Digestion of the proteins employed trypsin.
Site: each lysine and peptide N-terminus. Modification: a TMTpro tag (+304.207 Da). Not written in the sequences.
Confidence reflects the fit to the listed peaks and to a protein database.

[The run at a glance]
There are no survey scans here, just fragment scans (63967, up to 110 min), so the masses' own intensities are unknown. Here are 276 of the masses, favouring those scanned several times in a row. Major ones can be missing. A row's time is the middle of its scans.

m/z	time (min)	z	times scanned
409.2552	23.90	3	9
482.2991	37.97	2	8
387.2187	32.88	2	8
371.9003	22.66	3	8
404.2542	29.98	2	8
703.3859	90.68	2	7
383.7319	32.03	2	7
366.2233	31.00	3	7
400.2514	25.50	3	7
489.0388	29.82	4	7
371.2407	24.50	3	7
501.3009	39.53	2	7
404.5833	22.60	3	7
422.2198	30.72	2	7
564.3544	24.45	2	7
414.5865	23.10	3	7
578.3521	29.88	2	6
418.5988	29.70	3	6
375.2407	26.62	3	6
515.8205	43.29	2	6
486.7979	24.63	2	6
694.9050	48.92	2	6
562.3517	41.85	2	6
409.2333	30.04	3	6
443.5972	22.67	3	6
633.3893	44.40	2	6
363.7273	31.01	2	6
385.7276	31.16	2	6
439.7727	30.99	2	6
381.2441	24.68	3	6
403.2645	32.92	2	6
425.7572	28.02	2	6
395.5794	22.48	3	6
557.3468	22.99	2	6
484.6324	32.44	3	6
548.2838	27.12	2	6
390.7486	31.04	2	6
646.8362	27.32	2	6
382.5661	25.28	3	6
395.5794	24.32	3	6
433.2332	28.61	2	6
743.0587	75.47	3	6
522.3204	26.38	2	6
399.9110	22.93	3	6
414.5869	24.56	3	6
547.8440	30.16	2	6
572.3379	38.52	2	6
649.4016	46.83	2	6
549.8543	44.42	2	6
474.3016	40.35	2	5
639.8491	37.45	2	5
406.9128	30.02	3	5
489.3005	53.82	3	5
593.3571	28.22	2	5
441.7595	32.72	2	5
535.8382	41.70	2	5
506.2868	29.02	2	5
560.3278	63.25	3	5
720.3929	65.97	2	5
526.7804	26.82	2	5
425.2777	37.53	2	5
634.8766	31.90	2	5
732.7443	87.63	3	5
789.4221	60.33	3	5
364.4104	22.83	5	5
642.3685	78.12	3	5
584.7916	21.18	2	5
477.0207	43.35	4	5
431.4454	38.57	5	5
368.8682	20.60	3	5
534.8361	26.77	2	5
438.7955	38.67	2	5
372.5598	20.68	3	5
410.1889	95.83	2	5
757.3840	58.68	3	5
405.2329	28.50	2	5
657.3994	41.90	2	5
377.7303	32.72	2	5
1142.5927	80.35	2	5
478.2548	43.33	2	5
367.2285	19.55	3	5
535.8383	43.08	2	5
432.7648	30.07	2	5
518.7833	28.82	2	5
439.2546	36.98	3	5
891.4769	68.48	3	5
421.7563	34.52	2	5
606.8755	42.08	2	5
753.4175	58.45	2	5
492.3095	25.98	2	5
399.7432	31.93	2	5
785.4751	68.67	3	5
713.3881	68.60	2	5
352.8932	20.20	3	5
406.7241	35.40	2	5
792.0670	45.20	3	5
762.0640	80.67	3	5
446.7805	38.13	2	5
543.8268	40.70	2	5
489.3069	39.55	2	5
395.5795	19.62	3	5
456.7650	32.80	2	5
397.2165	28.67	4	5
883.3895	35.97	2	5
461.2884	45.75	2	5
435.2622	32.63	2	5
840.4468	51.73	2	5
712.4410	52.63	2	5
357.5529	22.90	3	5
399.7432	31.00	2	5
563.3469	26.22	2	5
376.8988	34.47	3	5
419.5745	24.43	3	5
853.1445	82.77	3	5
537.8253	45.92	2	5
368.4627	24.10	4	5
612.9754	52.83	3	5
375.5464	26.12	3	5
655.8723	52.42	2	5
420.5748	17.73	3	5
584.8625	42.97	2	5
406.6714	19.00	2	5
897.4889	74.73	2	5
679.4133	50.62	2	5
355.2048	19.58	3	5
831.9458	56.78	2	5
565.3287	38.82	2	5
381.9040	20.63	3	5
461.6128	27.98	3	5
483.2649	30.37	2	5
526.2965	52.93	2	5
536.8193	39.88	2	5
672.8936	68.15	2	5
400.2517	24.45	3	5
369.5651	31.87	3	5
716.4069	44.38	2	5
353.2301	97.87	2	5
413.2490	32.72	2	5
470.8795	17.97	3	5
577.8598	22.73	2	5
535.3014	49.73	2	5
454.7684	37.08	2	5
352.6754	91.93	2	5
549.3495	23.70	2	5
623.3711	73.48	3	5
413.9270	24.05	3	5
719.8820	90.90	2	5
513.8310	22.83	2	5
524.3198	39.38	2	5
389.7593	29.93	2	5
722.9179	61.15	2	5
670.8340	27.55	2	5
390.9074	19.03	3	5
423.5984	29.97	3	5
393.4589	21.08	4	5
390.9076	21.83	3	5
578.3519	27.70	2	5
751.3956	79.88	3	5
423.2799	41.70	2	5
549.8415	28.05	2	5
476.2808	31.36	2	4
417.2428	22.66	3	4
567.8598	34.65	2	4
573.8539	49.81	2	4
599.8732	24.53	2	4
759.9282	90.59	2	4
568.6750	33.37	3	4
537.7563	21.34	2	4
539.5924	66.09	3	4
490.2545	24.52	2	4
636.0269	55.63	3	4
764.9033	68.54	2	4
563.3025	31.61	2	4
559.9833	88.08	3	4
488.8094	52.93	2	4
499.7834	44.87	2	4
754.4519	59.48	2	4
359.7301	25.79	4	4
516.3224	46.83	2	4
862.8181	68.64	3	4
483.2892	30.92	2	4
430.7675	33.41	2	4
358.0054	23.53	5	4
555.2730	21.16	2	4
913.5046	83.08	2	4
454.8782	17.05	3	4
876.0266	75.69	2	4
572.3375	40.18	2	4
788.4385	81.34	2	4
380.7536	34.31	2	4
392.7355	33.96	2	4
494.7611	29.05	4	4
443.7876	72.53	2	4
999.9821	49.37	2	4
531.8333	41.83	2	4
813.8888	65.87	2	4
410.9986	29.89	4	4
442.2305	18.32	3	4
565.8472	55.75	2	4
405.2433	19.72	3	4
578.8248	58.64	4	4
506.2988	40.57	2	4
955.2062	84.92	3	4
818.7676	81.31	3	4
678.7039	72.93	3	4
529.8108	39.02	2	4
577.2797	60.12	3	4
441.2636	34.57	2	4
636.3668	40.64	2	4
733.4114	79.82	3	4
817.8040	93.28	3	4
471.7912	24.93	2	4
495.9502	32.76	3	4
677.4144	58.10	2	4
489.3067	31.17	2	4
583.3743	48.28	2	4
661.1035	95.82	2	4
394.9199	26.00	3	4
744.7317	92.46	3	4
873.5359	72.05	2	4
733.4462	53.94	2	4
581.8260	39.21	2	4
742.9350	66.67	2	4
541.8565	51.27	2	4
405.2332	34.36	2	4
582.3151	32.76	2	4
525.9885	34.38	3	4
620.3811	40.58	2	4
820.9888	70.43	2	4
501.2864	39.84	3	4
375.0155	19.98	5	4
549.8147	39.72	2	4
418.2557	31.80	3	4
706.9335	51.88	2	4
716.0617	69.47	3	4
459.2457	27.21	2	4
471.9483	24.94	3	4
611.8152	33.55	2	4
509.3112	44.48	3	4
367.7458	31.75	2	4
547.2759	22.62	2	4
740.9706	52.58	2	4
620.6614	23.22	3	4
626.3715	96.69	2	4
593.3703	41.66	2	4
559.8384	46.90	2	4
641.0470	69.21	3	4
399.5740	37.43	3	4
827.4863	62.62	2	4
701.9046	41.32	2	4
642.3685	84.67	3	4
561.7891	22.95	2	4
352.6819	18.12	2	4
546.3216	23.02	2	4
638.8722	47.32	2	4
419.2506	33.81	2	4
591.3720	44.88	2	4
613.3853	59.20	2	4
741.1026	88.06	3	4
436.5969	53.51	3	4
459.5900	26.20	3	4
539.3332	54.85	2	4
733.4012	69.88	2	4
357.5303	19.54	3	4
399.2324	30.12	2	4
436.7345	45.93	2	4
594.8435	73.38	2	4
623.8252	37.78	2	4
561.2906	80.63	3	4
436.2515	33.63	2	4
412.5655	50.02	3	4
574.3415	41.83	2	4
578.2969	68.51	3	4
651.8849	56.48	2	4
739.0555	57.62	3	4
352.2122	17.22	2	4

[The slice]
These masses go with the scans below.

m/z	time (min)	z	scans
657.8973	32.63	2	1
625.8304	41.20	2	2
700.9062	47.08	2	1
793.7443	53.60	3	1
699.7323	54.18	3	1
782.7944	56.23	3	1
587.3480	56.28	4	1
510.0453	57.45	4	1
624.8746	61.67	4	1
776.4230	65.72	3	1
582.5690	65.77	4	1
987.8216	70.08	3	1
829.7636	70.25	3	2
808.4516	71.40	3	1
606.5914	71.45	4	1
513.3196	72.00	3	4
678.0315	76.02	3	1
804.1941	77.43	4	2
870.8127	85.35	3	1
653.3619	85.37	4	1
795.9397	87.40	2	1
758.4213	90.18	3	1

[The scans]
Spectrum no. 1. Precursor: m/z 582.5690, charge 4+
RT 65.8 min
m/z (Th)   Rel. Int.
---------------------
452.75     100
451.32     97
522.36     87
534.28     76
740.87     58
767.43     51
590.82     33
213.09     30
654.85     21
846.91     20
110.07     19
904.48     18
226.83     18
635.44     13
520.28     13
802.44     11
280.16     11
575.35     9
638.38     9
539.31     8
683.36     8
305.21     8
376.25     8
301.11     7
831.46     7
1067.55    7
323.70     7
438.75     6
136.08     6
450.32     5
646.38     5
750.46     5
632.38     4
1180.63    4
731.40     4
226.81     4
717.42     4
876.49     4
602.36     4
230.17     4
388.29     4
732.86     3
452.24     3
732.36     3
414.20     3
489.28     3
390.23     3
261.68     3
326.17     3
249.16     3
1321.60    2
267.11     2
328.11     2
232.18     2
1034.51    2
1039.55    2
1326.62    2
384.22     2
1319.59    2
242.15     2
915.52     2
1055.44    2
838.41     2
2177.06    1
Top hit: AYVEHYIQGDPDLAK, 0.99
Marked peaks: Imm-H 110.07; Imm-Y 136.08; int. DP 213.09; int. IQ 242.15; y2 2+ 261.68; int. EH 267.11; int. QGD 301.11; cleaved tag 305.21; int. PDL 326.17; int. DPD 328.11; b1 376.25; int. IQGD 414.20; y1 451.32; b5 2+ 452.75; y2 522.36; b6 2+ 534.28; b2 539.31; b7 2+ 590.82; y3 635.44; b3 638.38; b8 2+ 654.85; b9 2+ 683.36; b10-NH3 2+ 732.36; b10-NH3 2+ M+1 732.86; b10 2+ 740.87; y4 750.46; b4 767.43; b12-NH3 2+ 838.41; b12 2+ 846.91; a5 876.49; b5 904.48; a6 1039.55; b6 1067.55; b7 1180.63

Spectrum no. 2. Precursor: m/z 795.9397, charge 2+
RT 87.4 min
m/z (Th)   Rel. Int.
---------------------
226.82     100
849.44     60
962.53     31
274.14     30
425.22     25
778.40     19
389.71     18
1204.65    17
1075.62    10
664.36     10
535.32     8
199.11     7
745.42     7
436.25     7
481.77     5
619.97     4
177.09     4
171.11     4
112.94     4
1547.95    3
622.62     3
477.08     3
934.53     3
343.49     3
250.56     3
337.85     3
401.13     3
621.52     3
Top hit: MVENALLEIPTG, 0.99
Marked peaks: int. PT-CO 171.11; y2 177.09; int. PT 199.11; y3 274.14; b1 436.25; b2 535.32; b3 664.36; b4 778.40; b5 849.44; a6 934.53; b6 962.53; b7 1075.62; b8 1204.65

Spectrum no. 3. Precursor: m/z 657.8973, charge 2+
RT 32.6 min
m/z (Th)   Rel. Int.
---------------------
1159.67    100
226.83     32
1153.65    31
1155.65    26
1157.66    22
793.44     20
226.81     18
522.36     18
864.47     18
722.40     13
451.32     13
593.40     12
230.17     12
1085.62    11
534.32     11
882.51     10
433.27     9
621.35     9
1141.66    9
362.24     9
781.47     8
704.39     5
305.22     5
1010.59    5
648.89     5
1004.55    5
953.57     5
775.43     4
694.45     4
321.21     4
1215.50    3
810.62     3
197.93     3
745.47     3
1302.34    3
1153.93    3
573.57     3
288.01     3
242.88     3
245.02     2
Top hit: GATSTAAK, 0.99
Marked peaks: cleaved tag 305.22; b1 362.24; b2 433.27; y1 451.32; y2 522.36; b3 534.32; y3 593.40; b4 621.35; parent-H2O 2+ 648.89; y4 694.45; b5-H2O 704.39; b5 722.40; b6-H2O 775.43; y5 781.47; b6 793.44; b7 864.47; y6 882.51; y7 953.57

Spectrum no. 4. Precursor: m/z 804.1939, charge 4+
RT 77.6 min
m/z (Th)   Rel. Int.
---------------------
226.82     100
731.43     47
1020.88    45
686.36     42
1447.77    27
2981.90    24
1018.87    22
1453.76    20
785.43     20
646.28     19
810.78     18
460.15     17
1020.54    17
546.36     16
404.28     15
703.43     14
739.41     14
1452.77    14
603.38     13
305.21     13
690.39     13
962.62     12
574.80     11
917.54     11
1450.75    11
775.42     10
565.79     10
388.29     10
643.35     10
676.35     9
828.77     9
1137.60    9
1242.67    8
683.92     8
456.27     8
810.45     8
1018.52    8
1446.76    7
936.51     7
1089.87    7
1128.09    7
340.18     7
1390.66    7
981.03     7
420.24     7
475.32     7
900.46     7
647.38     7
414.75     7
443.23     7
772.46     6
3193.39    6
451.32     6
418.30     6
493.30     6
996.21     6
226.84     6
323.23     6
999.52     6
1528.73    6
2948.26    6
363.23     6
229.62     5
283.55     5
Top hit: VAAGQPIEAIKHDEFVDVPPSMVR, 0.90
Marked peaks: cleaved tag 305.21; int. PIE 340.18; b1 404.28; b2 475.32; b3 546.36; b4 603.38; y6 686.36; b5 731.43; y7 785.43; b17 3+ 810.45; b17 3+ M+1 810.78; y8 900.46; y9 999.52; y17-H2O 2+ 1128.09; y12 1390.66

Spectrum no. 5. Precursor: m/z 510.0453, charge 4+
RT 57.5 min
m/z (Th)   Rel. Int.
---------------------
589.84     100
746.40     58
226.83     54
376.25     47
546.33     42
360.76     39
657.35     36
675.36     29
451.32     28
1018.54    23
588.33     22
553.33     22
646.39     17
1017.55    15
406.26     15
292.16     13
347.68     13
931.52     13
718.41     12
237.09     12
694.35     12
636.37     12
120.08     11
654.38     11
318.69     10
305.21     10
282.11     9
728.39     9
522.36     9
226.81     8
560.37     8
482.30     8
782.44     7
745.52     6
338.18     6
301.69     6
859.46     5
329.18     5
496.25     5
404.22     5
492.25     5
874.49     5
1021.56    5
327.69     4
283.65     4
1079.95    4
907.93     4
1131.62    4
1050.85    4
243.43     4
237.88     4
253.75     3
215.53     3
Top hit: APDSALSGAAGDLRK, 0.99
Marked peaks: cleaved tag 305.21; int. ALSG 329.18; y3 2+ 360.76; b1 376.25; y1 451.32; y6 2+ 482.30; y8 2+ 546.33; b3 588.33; y9 2+ 589.84; y10 2+ 646.39; b4-H2O 657.35; b4 675.36; a5 718.41; b5-H2O 728.39; b5 746.40

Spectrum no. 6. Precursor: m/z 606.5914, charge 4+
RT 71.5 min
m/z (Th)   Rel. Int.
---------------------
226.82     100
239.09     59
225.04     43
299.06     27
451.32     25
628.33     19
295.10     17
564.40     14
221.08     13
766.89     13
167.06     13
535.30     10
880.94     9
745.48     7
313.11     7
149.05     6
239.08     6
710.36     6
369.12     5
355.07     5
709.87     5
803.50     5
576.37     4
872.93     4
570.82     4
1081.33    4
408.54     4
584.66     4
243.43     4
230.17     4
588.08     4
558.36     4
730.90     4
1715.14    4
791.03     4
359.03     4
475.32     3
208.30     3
Top hit: SLAVQHEADYNLDVLK, 0.99
Marked peaks: y1 451.32; b7 2+ 535.30; b3-H2O 558.36; y2 564.40; b8 2+ 570.82; b3 576.37; b9 2+ 628.33; b10 2+ 709.87; b11 2+ 766.89; b5 803.50; b13 2+ 880.94

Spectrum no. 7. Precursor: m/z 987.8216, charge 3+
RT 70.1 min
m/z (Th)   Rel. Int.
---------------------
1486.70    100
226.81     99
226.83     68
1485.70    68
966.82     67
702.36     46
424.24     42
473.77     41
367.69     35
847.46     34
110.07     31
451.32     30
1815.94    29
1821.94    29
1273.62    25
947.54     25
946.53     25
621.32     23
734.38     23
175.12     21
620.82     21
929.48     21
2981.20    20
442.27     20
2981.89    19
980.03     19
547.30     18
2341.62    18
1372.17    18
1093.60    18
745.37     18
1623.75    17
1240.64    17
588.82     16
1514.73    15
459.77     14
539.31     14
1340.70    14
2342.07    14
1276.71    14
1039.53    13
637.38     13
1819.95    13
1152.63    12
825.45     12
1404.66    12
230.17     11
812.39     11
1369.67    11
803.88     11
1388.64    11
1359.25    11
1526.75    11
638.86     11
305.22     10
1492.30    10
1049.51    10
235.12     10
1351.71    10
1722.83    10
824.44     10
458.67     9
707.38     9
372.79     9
Top hit: HYEIVFM[+15.9949]VHPDQSEQVPGMIER, 0.99
Marked peaks: Imm-H 110.07; y1 175.12; cleaved tag 305.22; b3 2+ 367.69; b4 2+ 424.24; b1 442.27; b5 2+ 473.77; b6 2+ 547.30; b7 2+ 620.82; b7 2+ M+1 621.32; y6 702.36; b3 734.38; b4 847.46; y8 929.48; b5 946.53; b5 M+1 947.54; b6 1093.60; b7 1240.64; y11 1273.62; y12 1388.64; y13 1485.70; y13 M+1 1486.70

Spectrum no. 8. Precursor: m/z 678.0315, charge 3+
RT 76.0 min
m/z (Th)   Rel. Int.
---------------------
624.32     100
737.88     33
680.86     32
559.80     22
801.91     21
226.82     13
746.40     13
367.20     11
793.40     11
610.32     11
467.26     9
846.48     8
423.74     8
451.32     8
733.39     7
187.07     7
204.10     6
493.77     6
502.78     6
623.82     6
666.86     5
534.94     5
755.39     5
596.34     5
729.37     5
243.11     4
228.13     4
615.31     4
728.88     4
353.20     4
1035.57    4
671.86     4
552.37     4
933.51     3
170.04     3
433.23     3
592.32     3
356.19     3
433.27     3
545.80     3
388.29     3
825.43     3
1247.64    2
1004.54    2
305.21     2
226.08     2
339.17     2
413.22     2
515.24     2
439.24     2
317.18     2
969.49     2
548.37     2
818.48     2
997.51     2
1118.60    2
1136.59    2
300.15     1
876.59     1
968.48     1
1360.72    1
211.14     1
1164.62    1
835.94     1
Top hit: QYHLSANEINQIINA, 0.99
Marked peaks: y2-NH3 187.07; y2 204.10; int. IN 228.13; int. NQ 243.11; y3-NH3 300.15; cleaved tag 305.21; y3 317.18; int. INQ 356.19; b3 2+ 367.20; b4 2+ 423.74; b1 433.27; b5 2+ 467.26; b6-H2O 2+ 493.77; b6 2+ 502.78; b7 2+ 559.80; b2 596.34; b8-H2O 2+ 615.31; b8 2+ 624.32; b9-H2O 2+ 671.86; b9 2+ 680.86; b10-H2O 2+ 728.88; b10-NH3 2+ 729.37; b3 733.39; b10 2+ 737.88; b11-NH3 2+ 793.40; b11 2+ 801.91; a4 818.48; b4 846.48; b5 933.51; b6 1004.54; b7 1118.60; b8 1247.64; b9 1360.72

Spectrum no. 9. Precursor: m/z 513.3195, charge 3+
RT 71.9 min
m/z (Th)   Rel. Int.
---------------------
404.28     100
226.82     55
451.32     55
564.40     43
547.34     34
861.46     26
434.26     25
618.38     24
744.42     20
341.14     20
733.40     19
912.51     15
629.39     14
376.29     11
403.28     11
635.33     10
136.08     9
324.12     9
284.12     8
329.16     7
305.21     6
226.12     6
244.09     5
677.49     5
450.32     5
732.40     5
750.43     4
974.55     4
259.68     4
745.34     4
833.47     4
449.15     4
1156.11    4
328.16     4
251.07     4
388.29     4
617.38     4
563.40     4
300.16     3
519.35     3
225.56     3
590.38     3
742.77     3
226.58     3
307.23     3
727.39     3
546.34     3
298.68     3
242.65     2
Top hit: EIADQLLK, 0.50 or EIADQILK, 0.50
Marked peaks (best match): int. DQ 244.09; int. IAD 300.16; cleaved tag 305.21; y4 2+ 403.28; b1 434.26; y1 451.32; a2 519.35; b2 547.34; y2 564.40; a3 590.38; b3 618.38; y3 677.49; b4 733.40; a5 833.47; b5 861.46; b6 974.55

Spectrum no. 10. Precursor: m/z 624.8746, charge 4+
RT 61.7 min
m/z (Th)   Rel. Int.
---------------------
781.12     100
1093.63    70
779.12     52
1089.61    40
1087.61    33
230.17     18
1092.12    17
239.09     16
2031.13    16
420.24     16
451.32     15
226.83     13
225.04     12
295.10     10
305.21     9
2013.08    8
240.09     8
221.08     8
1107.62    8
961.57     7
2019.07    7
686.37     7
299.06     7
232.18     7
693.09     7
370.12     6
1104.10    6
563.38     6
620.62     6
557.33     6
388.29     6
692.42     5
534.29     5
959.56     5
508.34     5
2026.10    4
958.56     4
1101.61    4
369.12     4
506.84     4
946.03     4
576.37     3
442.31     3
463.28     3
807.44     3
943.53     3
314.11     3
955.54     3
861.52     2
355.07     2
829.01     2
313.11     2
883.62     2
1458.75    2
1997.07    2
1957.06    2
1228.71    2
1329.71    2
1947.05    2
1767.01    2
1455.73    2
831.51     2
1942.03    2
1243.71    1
Top hit: DNFKEELEKK, 0.90
Marked peaks: cleaved tag 305.21; b1 420.24; y2 2+ 442.31; y1 451.32; y3 2+ 506.84; b2 534.29; b4 2+ 557.33; y4 2+ 563.38; parent-NH3 4+ 620.62; b6 2+ 686.37; y6 2+ 692.42; y9 3+ 693.09; b8 2+ 807.44; y2 883.62

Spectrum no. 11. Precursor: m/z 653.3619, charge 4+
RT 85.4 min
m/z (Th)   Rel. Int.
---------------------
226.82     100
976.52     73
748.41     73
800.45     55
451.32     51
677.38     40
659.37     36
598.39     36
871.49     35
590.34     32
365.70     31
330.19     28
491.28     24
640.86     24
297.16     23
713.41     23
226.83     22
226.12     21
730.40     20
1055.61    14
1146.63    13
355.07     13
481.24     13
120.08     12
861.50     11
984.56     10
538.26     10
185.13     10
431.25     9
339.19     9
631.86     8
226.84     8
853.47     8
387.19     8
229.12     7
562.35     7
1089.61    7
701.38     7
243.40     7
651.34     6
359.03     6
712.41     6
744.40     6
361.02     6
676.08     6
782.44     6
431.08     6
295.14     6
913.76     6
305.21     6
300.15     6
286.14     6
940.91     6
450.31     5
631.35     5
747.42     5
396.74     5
Top hit: GEVSALDLGPSPQALASDFK, 0.99
Marked peaks: Imm-F 120.08; int. AL 185.13; int. PQ 226.12; int. EV 229.12; int. DLG 286.14; int. PQA 297.16; int. ALD 300.15; cleaved tag 305.21; int. EVSA 387.19; y1 451.32; int. PSPQA 481.24; b2 491.28; a3 562.35; b3 590.34; y2 598.39; y9-H2O 2+ 631.86; y9 2+ 640.86; b4-H2O 659.37; b4 677.38; y3 713.41; b5-H2O 730.40; b5 748.41; y4-H2O 782.44; y4 800.45; y5-H2O 853.47; b6 861.50; y5 871.49; b7 976.52; y6 984.56; y7 1055.61; b8 1089.61; b9 1146.63

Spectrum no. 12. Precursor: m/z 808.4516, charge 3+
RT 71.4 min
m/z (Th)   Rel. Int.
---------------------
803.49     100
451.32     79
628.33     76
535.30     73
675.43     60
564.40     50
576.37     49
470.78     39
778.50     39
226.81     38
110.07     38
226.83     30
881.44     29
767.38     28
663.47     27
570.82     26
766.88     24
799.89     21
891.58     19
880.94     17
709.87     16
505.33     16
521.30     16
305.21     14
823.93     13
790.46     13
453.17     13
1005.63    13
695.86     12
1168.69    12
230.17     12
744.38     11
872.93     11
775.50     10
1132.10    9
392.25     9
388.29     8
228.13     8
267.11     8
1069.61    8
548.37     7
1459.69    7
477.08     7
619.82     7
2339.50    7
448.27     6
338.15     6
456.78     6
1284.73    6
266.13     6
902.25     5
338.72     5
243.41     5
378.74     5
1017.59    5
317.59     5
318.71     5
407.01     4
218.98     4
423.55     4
The same neutral mass as scan 6, in a different charge state and at about the same time. Shared peaks include that scan's b7 2+, b8 2+, b9 2+, b10 2+, b11 2+, b13 2+, y1 and y2.
Top hit: SLAVQHEADYNLDVLK, 0.99
Marked peaks: Imm-H 110.07; int. VQ 228.13; int. QH 266.13; int. HE 267.11; cleaved tag 305.21; int. HEA 338.15; b1 392.25; y1 451.32; int. HEAD 453.17; b6 2+ 470.78; b2 505.33; b7 2+ 535.30; a3 548.37; y2 564.40; b8 2+ 570.82; b3 576.37; b9-NH3 2+ 619.82; b9 2+ 628.33; y3 663.47; b4 675.43; b10 2+ 709.87; b11 2+ 766.88; b11 2+ M+1 767.38; a5 775.50; y4 778.50; b5 803.49; b13 2+ 880.94; b13 2+ M+1 881.44; y5 891.58; y6 1005.63; y7 1168.69

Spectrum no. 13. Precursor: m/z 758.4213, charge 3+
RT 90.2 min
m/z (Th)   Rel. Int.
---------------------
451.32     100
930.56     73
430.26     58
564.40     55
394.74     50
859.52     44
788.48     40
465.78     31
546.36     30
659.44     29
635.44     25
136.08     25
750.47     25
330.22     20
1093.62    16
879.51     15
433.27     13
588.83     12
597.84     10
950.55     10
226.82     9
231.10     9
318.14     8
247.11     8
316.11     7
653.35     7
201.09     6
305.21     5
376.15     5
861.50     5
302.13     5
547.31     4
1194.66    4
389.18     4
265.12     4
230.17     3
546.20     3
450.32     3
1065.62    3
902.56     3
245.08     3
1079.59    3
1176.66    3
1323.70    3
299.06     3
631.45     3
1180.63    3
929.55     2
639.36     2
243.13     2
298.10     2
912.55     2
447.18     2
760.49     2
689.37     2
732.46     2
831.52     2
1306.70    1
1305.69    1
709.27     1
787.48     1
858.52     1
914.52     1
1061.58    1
Top hit: QLLEAAYTEAEDALK, 0.99
Marked peaks: Imm-Y 136.08; int. EA 201.09; int. TE 231.10; int. LE 243.13; int. ED 245.08; int. YT-H2O 247.11; int. YT 265.12; int. AED-H2O 298.10; int. TEA 302.13; cleaved tag 305.21; int. AED 316.11; b1 433.27; y1 451.32; b2 546.36; y2 564.40; a3 631.45; y3 635.44; b3 659.44; y4-H2O 732.46; y4 750.47; a4 760.49; b4 788.48; a5 831.52; b5 859.52; y5-H2O 861.50; y5 879.51; a6 902.56; b6-H2O 912.55; b6 930.56; y6 950.55; y7-H2O 1061.58; a7 1065.62; y7 1079.59; b7 1093.62; b8-H2O 1176.66; y8 1180.63; b8 1194.66; b9-H2O 1305.69; b9-H2O M+1 1306.70; b9 1323.70

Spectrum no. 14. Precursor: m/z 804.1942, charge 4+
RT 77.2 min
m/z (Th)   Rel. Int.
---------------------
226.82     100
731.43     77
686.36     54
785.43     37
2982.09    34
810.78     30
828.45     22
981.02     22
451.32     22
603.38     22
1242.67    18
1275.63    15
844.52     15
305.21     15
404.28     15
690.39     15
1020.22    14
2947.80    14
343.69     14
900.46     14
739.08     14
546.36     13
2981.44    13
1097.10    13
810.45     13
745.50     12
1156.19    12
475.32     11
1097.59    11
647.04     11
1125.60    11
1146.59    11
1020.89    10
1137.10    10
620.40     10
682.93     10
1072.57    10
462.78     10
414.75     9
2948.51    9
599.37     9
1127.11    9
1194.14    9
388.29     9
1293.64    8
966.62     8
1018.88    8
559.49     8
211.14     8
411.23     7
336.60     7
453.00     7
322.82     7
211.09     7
Same precursor as scan 4 and at about the same time. Shared peaks include scan 4's b2, b3, b4, b5, b17 3+, y6, y7 and y8.
Top hit: VAAGQPIEAIKHDEFVDVPPSMVR, 0.99
Marked peaks: int. PI 211.14; cleaved tag 305.21; y6 2+ 343.69; b1 404.28; b2 475.32; b3 546.36; b4 603.38; b13 3+ 647.04; y6 686.36; b5 731.43; b15 3+ 739.08; y7 785.43; b17 3+ 810.45; b17 3+ M+1 810.78; y19 3+ 828.45; y8 900.46; y16 2+ 1072.57; y17 2+ 1137.10; y10 1146.59; y11 1275.63

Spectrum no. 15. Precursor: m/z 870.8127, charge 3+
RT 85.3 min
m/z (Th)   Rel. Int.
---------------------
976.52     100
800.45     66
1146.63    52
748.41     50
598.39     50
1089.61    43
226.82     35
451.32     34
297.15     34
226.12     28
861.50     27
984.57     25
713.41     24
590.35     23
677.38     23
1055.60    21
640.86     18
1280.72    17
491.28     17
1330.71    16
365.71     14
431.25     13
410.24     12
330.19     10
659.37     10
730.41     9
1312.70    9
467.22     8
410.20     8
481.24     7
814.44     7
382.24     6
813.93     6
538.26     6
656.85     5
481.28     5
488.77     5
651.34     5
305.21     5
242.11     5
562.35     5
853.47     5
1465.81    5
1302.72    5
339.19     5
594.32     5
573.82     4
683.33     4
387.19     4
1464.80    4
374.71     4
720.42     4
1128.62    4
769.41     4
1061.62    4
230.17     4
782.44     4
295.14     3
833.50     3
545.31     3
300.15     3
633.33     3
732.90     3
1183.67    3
Same neutral mass as scan 11, at another charge and at about the same time. The peaks in common include that scan's b9, y1, y2, y3, y4, y6, y7 and y9 2+.
Top hit: GEVSALDLGPSPQALASDFK, 0.99
Marked peaks: int. PQ 226.12; int. GPS 242.11; int. PQA 297.15; int. ALD 300.15; cleaved tag 305.21; int. EVSA 387.19; int. PSPQ 410.20; int. PQAL 410.24; y1 451.32; int. PSPQA 481.24; int. PQALA 481.28; b2 491.28; a3 562.35; b3 590.35; int. PSPQAL 594.32; y2 598.39; y9 2+ 640.86; b4-H2O 659.37; b4 677.38; y3 713.41; a5 720.42; b5-H2O 730.41; y11 2+ 732.90; b5 748.41; y4-H2O 782.44; y4 800.45; a6 833.50; y5-H2O 853.47; b6 861.50; b7 976.52; y6 984.57; y7 1055.60; a8 1061.62; b8 1089.61; b9-H2O 1128.62; b9 1146.63; y9 1280.72; a11 1302.72; b11-H2O 1312.70; b11 1330.71; y11 1464.80; y11 M+1 1465.81

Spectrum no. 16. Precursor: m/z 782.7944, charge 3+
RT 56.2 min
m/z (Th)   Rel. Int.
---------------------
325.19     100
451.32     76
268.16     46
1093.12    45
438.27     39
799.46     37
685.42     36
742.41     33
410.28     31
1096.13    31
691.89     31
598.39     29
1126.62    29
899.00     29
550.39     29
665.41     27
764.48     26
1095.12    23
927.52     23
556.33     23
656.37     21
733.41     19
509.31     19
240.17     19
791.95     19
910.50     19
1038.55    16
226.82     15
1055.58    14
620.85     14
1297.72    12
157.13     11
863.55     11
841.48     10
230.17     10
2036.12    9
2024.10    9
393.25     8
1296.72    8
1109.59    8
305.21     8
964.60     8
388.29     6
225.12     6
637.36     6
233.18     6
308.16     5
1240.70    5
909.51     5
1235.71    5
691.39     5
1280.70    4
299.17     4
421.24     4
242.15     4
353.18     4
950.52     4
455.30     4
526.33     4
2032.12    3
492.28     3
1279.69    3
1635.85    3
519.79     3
Top hit: TAKSDEAATVVDVK, 0.99
Marked peaks: cleaved tag 305.21; y1 451.32; b3 2+ 455.30; y2 550.39; b5 2+ 556.33; b6 2+ 620.85; b7 2+ 656.37; y3 665.41; b8 2+ 691.89; b9-H2O 2+ 733.41; b9 2+ 742.41; y4 764.48; b10 2+ 791.95; b11 2+ 841.48; y5 863.55; b12 2+ 899.00; y6 964.60; y9 1235.71; b6 1240.70

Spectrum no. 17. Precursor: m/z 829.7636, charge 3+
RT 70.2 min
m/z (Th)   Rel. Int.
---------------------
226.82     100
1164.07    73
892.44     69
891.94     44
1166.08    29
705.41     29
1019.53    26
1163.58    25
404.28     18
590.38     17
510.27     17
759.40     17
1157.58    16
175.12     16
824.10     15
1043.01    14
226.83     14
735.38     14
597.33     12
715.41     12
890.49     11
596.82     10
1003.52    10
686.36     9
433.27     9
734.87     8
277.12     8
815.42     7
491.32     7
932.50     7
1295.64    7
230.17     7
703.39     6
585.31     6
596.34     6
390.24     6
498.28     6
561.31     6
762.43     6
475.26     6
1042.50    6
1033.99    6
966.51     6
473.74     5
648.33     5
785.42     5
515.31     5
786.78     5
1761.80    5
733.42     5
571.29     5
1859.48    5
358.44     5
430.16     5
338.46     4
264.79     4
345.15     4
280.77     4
Top hit: VSVDGQEFEATAFVTSPSRR, 0.99
Marked peaks: y1 175.12; b1 404.28; int. DGQE 430.16; y8 2+ 475.26; b2 491.32; y4-NH3 498.28; y4 515.31; y10 2+ 561.31; y5-NH3 585.31; b3 590.38; y11 2+ 596.82; y11 2+ M+1 597.33; y6-NH3 686.36; y6 703.39; b4 705.41; y13 2+ 734.87; y13 2+ M+1 735.38; b5 762.43; y7-NH3 785.42; parent-NH3 3+ 824.10; b6 890.49; y16 2+ 891.94; y16 2+ M+1 892.44; y8-NH3 932.50; y9-NH3 1003.52; b7 1019.53; y19-NH3 2+ 1033.99; y19 2+ 1042.50; y19 2+ M+1 1043.01; b9 1295.64

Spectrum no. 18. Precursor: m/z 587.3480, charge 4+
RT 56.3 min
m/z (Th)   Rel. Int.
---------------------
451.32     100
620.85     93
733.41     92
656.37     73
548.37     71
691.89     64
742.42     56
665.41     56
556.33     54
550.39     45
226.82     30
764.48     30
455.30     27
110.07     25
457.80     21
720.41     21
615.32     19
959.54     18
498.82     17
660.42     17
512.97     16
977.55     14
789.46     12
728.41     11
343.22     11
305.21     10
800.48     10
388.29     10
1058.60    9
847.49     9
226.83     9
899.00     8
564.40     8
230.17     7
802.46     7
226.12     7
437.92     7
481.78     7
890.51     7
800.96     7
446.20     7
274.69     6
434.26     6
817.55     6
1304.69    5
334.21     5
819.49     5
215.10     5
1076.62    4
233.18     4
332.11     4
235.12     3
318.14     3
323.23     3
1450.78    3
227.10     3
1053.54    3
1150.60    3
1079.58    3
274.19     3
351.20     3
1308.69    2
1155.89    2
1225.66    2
Same neutral mass as scan 16, in a different charge state and at about the same time. Shared peaks include scan 16's b7 2+, b8 2+, b9 2+, b12 2+, y1, y2, y3 and y4.
Top hit: TAKSDEAATVVDVK, 0.99
Marked peaks: int. VD 215.10; cleaved tag 305.21; int. SDE 332.11; y1 451.32; b3 2+ 455.30; b4 2+ 498.82; y2 550.39; b5 2+ 556.33; b6 2+ 620.85; b7 2+ 656.37; y3 665.41; b8 2+ 691.89; b9-H2O 2+ 733.41; b9 2+ 742.42; y4 764.48; b12 2+ 899.00

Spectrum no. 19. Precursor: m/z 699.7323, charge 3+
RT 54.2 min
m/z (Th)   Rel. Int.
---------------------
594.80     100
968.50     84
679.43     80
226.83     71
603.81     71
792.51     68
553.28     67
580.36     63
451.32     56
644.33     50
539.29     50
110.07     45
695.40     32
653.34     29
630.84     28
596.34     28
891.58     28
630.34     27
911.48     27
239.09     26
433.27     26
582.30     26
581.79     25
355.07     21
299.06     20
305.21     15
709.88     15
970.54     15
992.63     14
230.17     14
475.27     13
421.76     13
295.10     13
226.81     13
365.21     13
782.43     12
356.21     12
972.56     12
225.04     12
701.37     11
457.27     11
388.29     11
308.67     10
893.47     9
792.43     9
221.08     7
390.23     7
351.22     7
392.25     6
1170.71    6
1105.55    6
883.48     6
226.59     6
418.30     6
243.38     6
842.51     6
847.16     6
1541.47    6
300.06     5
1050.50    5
Top hit: QYVSEGHTVIVEK, 0.99
Marked peaks: Imm-H 110.07; cleaved tag 305.21; b1 433.27; y1 451.32; b7 2+ 553.28; y2 580.36; b8-H2O 2+ 594.80; b2 596.34; b8 2+ 603.81; b9-H2O 2+ 644.33; b9 2+ 653.34; y3 679.43; b3 695.40; b10-NH3 2+ 701.37; b10 2+ 709.88; b4 782.43; y4 792.51; a5 883.48; y5 891.58; b5-H2O 893.47; b5 911.48; b6 968.50; y6 992.63; b7 1105.55

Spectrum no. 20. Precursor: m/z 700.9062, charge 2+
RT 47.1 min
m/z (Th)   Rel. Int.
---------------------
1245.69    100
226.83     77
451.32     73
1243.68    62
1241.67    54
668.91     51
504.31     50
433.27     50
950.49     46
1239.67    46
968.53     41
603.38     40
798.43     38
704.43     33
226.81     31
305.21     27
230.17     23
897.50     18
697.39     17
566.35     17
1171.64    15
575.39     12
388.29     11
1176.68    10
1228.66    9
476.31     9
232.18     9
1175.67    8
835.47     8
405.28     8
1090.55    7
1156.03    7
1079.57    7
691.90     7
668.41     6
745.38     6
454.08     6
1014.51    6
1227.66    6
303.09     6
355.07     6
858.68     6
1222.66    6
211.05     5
Top hit: QAVTMDK, 0.99
Marked peaks: cleaved tag 305.21; a1 405.28; b1 433.27; y1 451.32; a2 476.31; b2 504.31; y2 566.35; a3 575.39; b3 603.38; parent-H2O 2+ 691.90; y3 697.39; b4 704.43; y4 798.43; b5 835.47; y5 897.50; b6 950.49; y6 968.53

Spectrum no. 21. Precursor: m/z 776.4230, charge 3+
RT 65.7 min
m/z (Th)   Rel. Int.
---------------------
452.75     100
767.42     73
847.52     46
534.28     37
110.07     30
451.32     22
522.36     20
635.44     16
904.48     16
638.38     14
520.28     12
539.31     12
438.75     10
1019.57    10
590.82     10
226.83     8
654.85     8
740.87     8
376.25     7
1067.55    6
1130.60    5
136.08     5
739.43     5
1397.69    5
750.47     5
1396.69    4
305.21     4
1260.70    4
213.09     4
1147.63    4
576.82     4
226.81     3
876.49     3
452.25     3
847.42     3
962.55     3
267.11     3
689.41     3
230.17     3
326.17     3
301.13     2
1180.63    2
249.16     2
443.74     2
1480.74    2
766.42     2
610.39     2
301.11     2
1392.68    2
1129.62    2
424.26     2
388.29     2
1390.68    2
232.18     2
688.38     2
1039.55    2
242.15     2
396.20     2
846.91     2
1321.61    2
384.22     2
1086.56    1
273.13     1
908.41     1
Same neutral mass as scan 1, at another charge and at about the same time. The peaks in common include that scan's b7 2+, b8 2+, b10 2+, b12 2+, y1, y2, y3 and y4.
Top hit: AYVEHYIQGDPDLAK, 0.99
Marked peaks: Imm-H 110.07; Imm-Y 136.08; int. DP 213.09; int. IQ 242.15; int. EH 267.11; int. HY-CO 273.13; int. QGD 301.11; int. HY 301.13; cleaved tag 305.21; int. PDL 326.17; b1 376.25; y5 2+ 424.26; b5-H2O 2+ 443.74; y1 451.32; b5 2+ 452.75; y2 522.36; b6 2+ 534.28; b2 539.31; b7 2+ 590.82; a3 610.39; y3 635.44; b3 638.38; b8 2+ 654.85; a4 739.43; b10 2+ 740.87; y4 750.47; b4 767.42; b12 2+ 846.91; b12 2+ M+1 847.42; y5 847.52; a5 876.49; b5 904.48; y6 962.55; y7 1019.57; a6 1039.55; b6 1067.55; y8-H2O 1129.62; y8-NH3 1130.60; y8 1147.63; b7 1180.63; y9 1260.70; b10 1480.74

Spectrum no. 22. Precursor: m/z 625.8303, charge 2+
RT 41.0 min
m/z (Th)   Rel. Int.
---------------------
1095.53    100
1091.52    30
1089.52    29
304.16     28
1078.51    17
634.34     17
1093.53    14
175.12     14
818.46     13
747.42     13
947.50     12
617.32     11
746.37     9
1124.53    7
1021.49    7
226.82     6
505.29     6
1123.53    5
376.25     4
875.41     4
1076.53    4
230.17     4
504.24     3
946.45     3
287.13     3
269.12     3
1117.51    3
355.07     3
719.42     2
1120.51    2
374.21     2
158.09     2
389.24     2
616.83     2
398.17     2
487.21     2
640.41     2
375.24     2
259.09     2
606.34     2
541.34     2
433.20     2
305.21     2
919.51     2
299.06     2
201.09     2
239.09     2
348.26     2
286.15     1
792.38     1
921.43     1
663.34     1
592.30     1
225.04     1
Top hit: AEELAEER, 0.99
Marked peaks: y1-NH3 158.09; y1 175.12; y2-H2O 286.15; y2-NH3 287.13; y2 304.16; cleaved tag 305.21; a1 348.26; b1 376.25; y3 433.20; y4-NH3 487.21; y4 504.24; b2 505.29; a3 606.34; parent-H2O 2+ 616.83; y5 617.32; b3 634.34; a4 719.42; y6 746.37; b4 747.42; b5 818.46; y7 875.41; a6 919.51; b6 947.50; b7 1076.53

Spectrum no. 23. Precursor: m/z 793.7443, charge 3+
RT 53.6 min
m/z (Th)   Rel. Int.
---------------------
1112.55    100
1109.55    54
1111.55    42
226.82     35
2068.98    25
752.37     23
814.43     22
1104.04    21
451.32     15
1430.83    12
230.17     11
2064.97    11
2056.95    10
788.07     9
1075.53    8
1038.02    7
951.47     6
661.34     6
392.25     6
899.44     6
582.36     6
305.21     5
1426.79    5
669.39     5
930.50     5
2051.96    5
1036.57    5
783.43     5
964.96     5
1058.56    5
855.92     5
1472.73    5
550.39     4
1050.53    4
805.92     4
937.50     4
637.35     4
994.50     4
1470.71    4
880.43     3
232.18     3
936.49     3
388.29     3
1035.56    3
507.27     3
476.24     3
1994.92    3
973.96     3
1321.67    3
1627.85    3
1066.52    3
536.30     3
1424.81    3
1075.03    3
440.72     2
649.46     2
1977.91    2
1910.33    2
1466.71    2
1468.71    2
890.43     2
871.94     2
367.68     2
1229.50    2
Top hit: SGSTDQAVRDQFNSMK, 0.99
Marked peaks: cleaved tag 305.21; b1 392.25; y1 451.32; b3 536.30; y2 582.36; b4 637.35; b10 2+ 661.34; y3 669.39; b5 752.37; y4 783.43; parent-NH3 3+ 788.07; y11-NH3 2+ 805.92; y11 2+ 814.43; b13 2+ 855.92; y12 2+ 871.94; b6 880.43; b14-H2O 2+ 890.43; b14 2+ 899.44; y5 930.50; b7 951.47; b15 2+ 964.96; y15 2+ 994.50; b8 1050.53; y6 1058.56; b10 1321.67; y11 1627.85

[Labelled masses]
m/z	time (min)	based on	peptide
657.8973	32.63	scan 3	GATSTAAK
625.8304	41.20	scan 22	AEELAEER
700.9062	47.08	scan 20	QAVTMDK
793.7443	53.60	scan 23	SGSTDQAVRDQFNSMK
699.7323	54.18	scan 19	QYVSEGHTVIVEK
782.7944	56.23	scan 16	TAKSDEAATVVDVK
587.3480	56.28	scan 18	TAKSDEAATVVDVK
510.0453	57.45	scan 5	APDSALSGAAGDLRK
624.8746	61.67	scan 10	DNFKEELEKK
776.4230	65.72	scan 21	AYVEHYIQGDPDLAK
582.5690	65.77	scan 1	AYVEHYIQGDPDLAK
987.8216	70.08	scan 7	HYEIVFM[+15.9949]VHPDQSEQVPGMIER
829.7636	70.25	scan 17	VSVDGQEFEATAFVTSPSRR
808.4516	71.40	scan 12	SLAVQHEADYNLDVLK
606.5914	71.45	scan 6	SLAVQHEADYNLDVLK
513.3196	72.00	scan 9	EIADQLLK (I or L uncertain)
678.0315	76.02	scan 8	QYHLSANEINQIINA
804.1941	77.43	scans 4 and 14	VAAGQPIEAIKHDEFVDVPPSMVR
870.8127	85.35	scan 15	GEVSALDLGPSPQALASDFK
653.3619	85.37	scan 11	GEVSALDLGPSPQALASDFK
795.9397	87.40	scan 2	MVENALLEIPTG
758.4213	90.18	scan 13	QLLEAAYTEAEDALK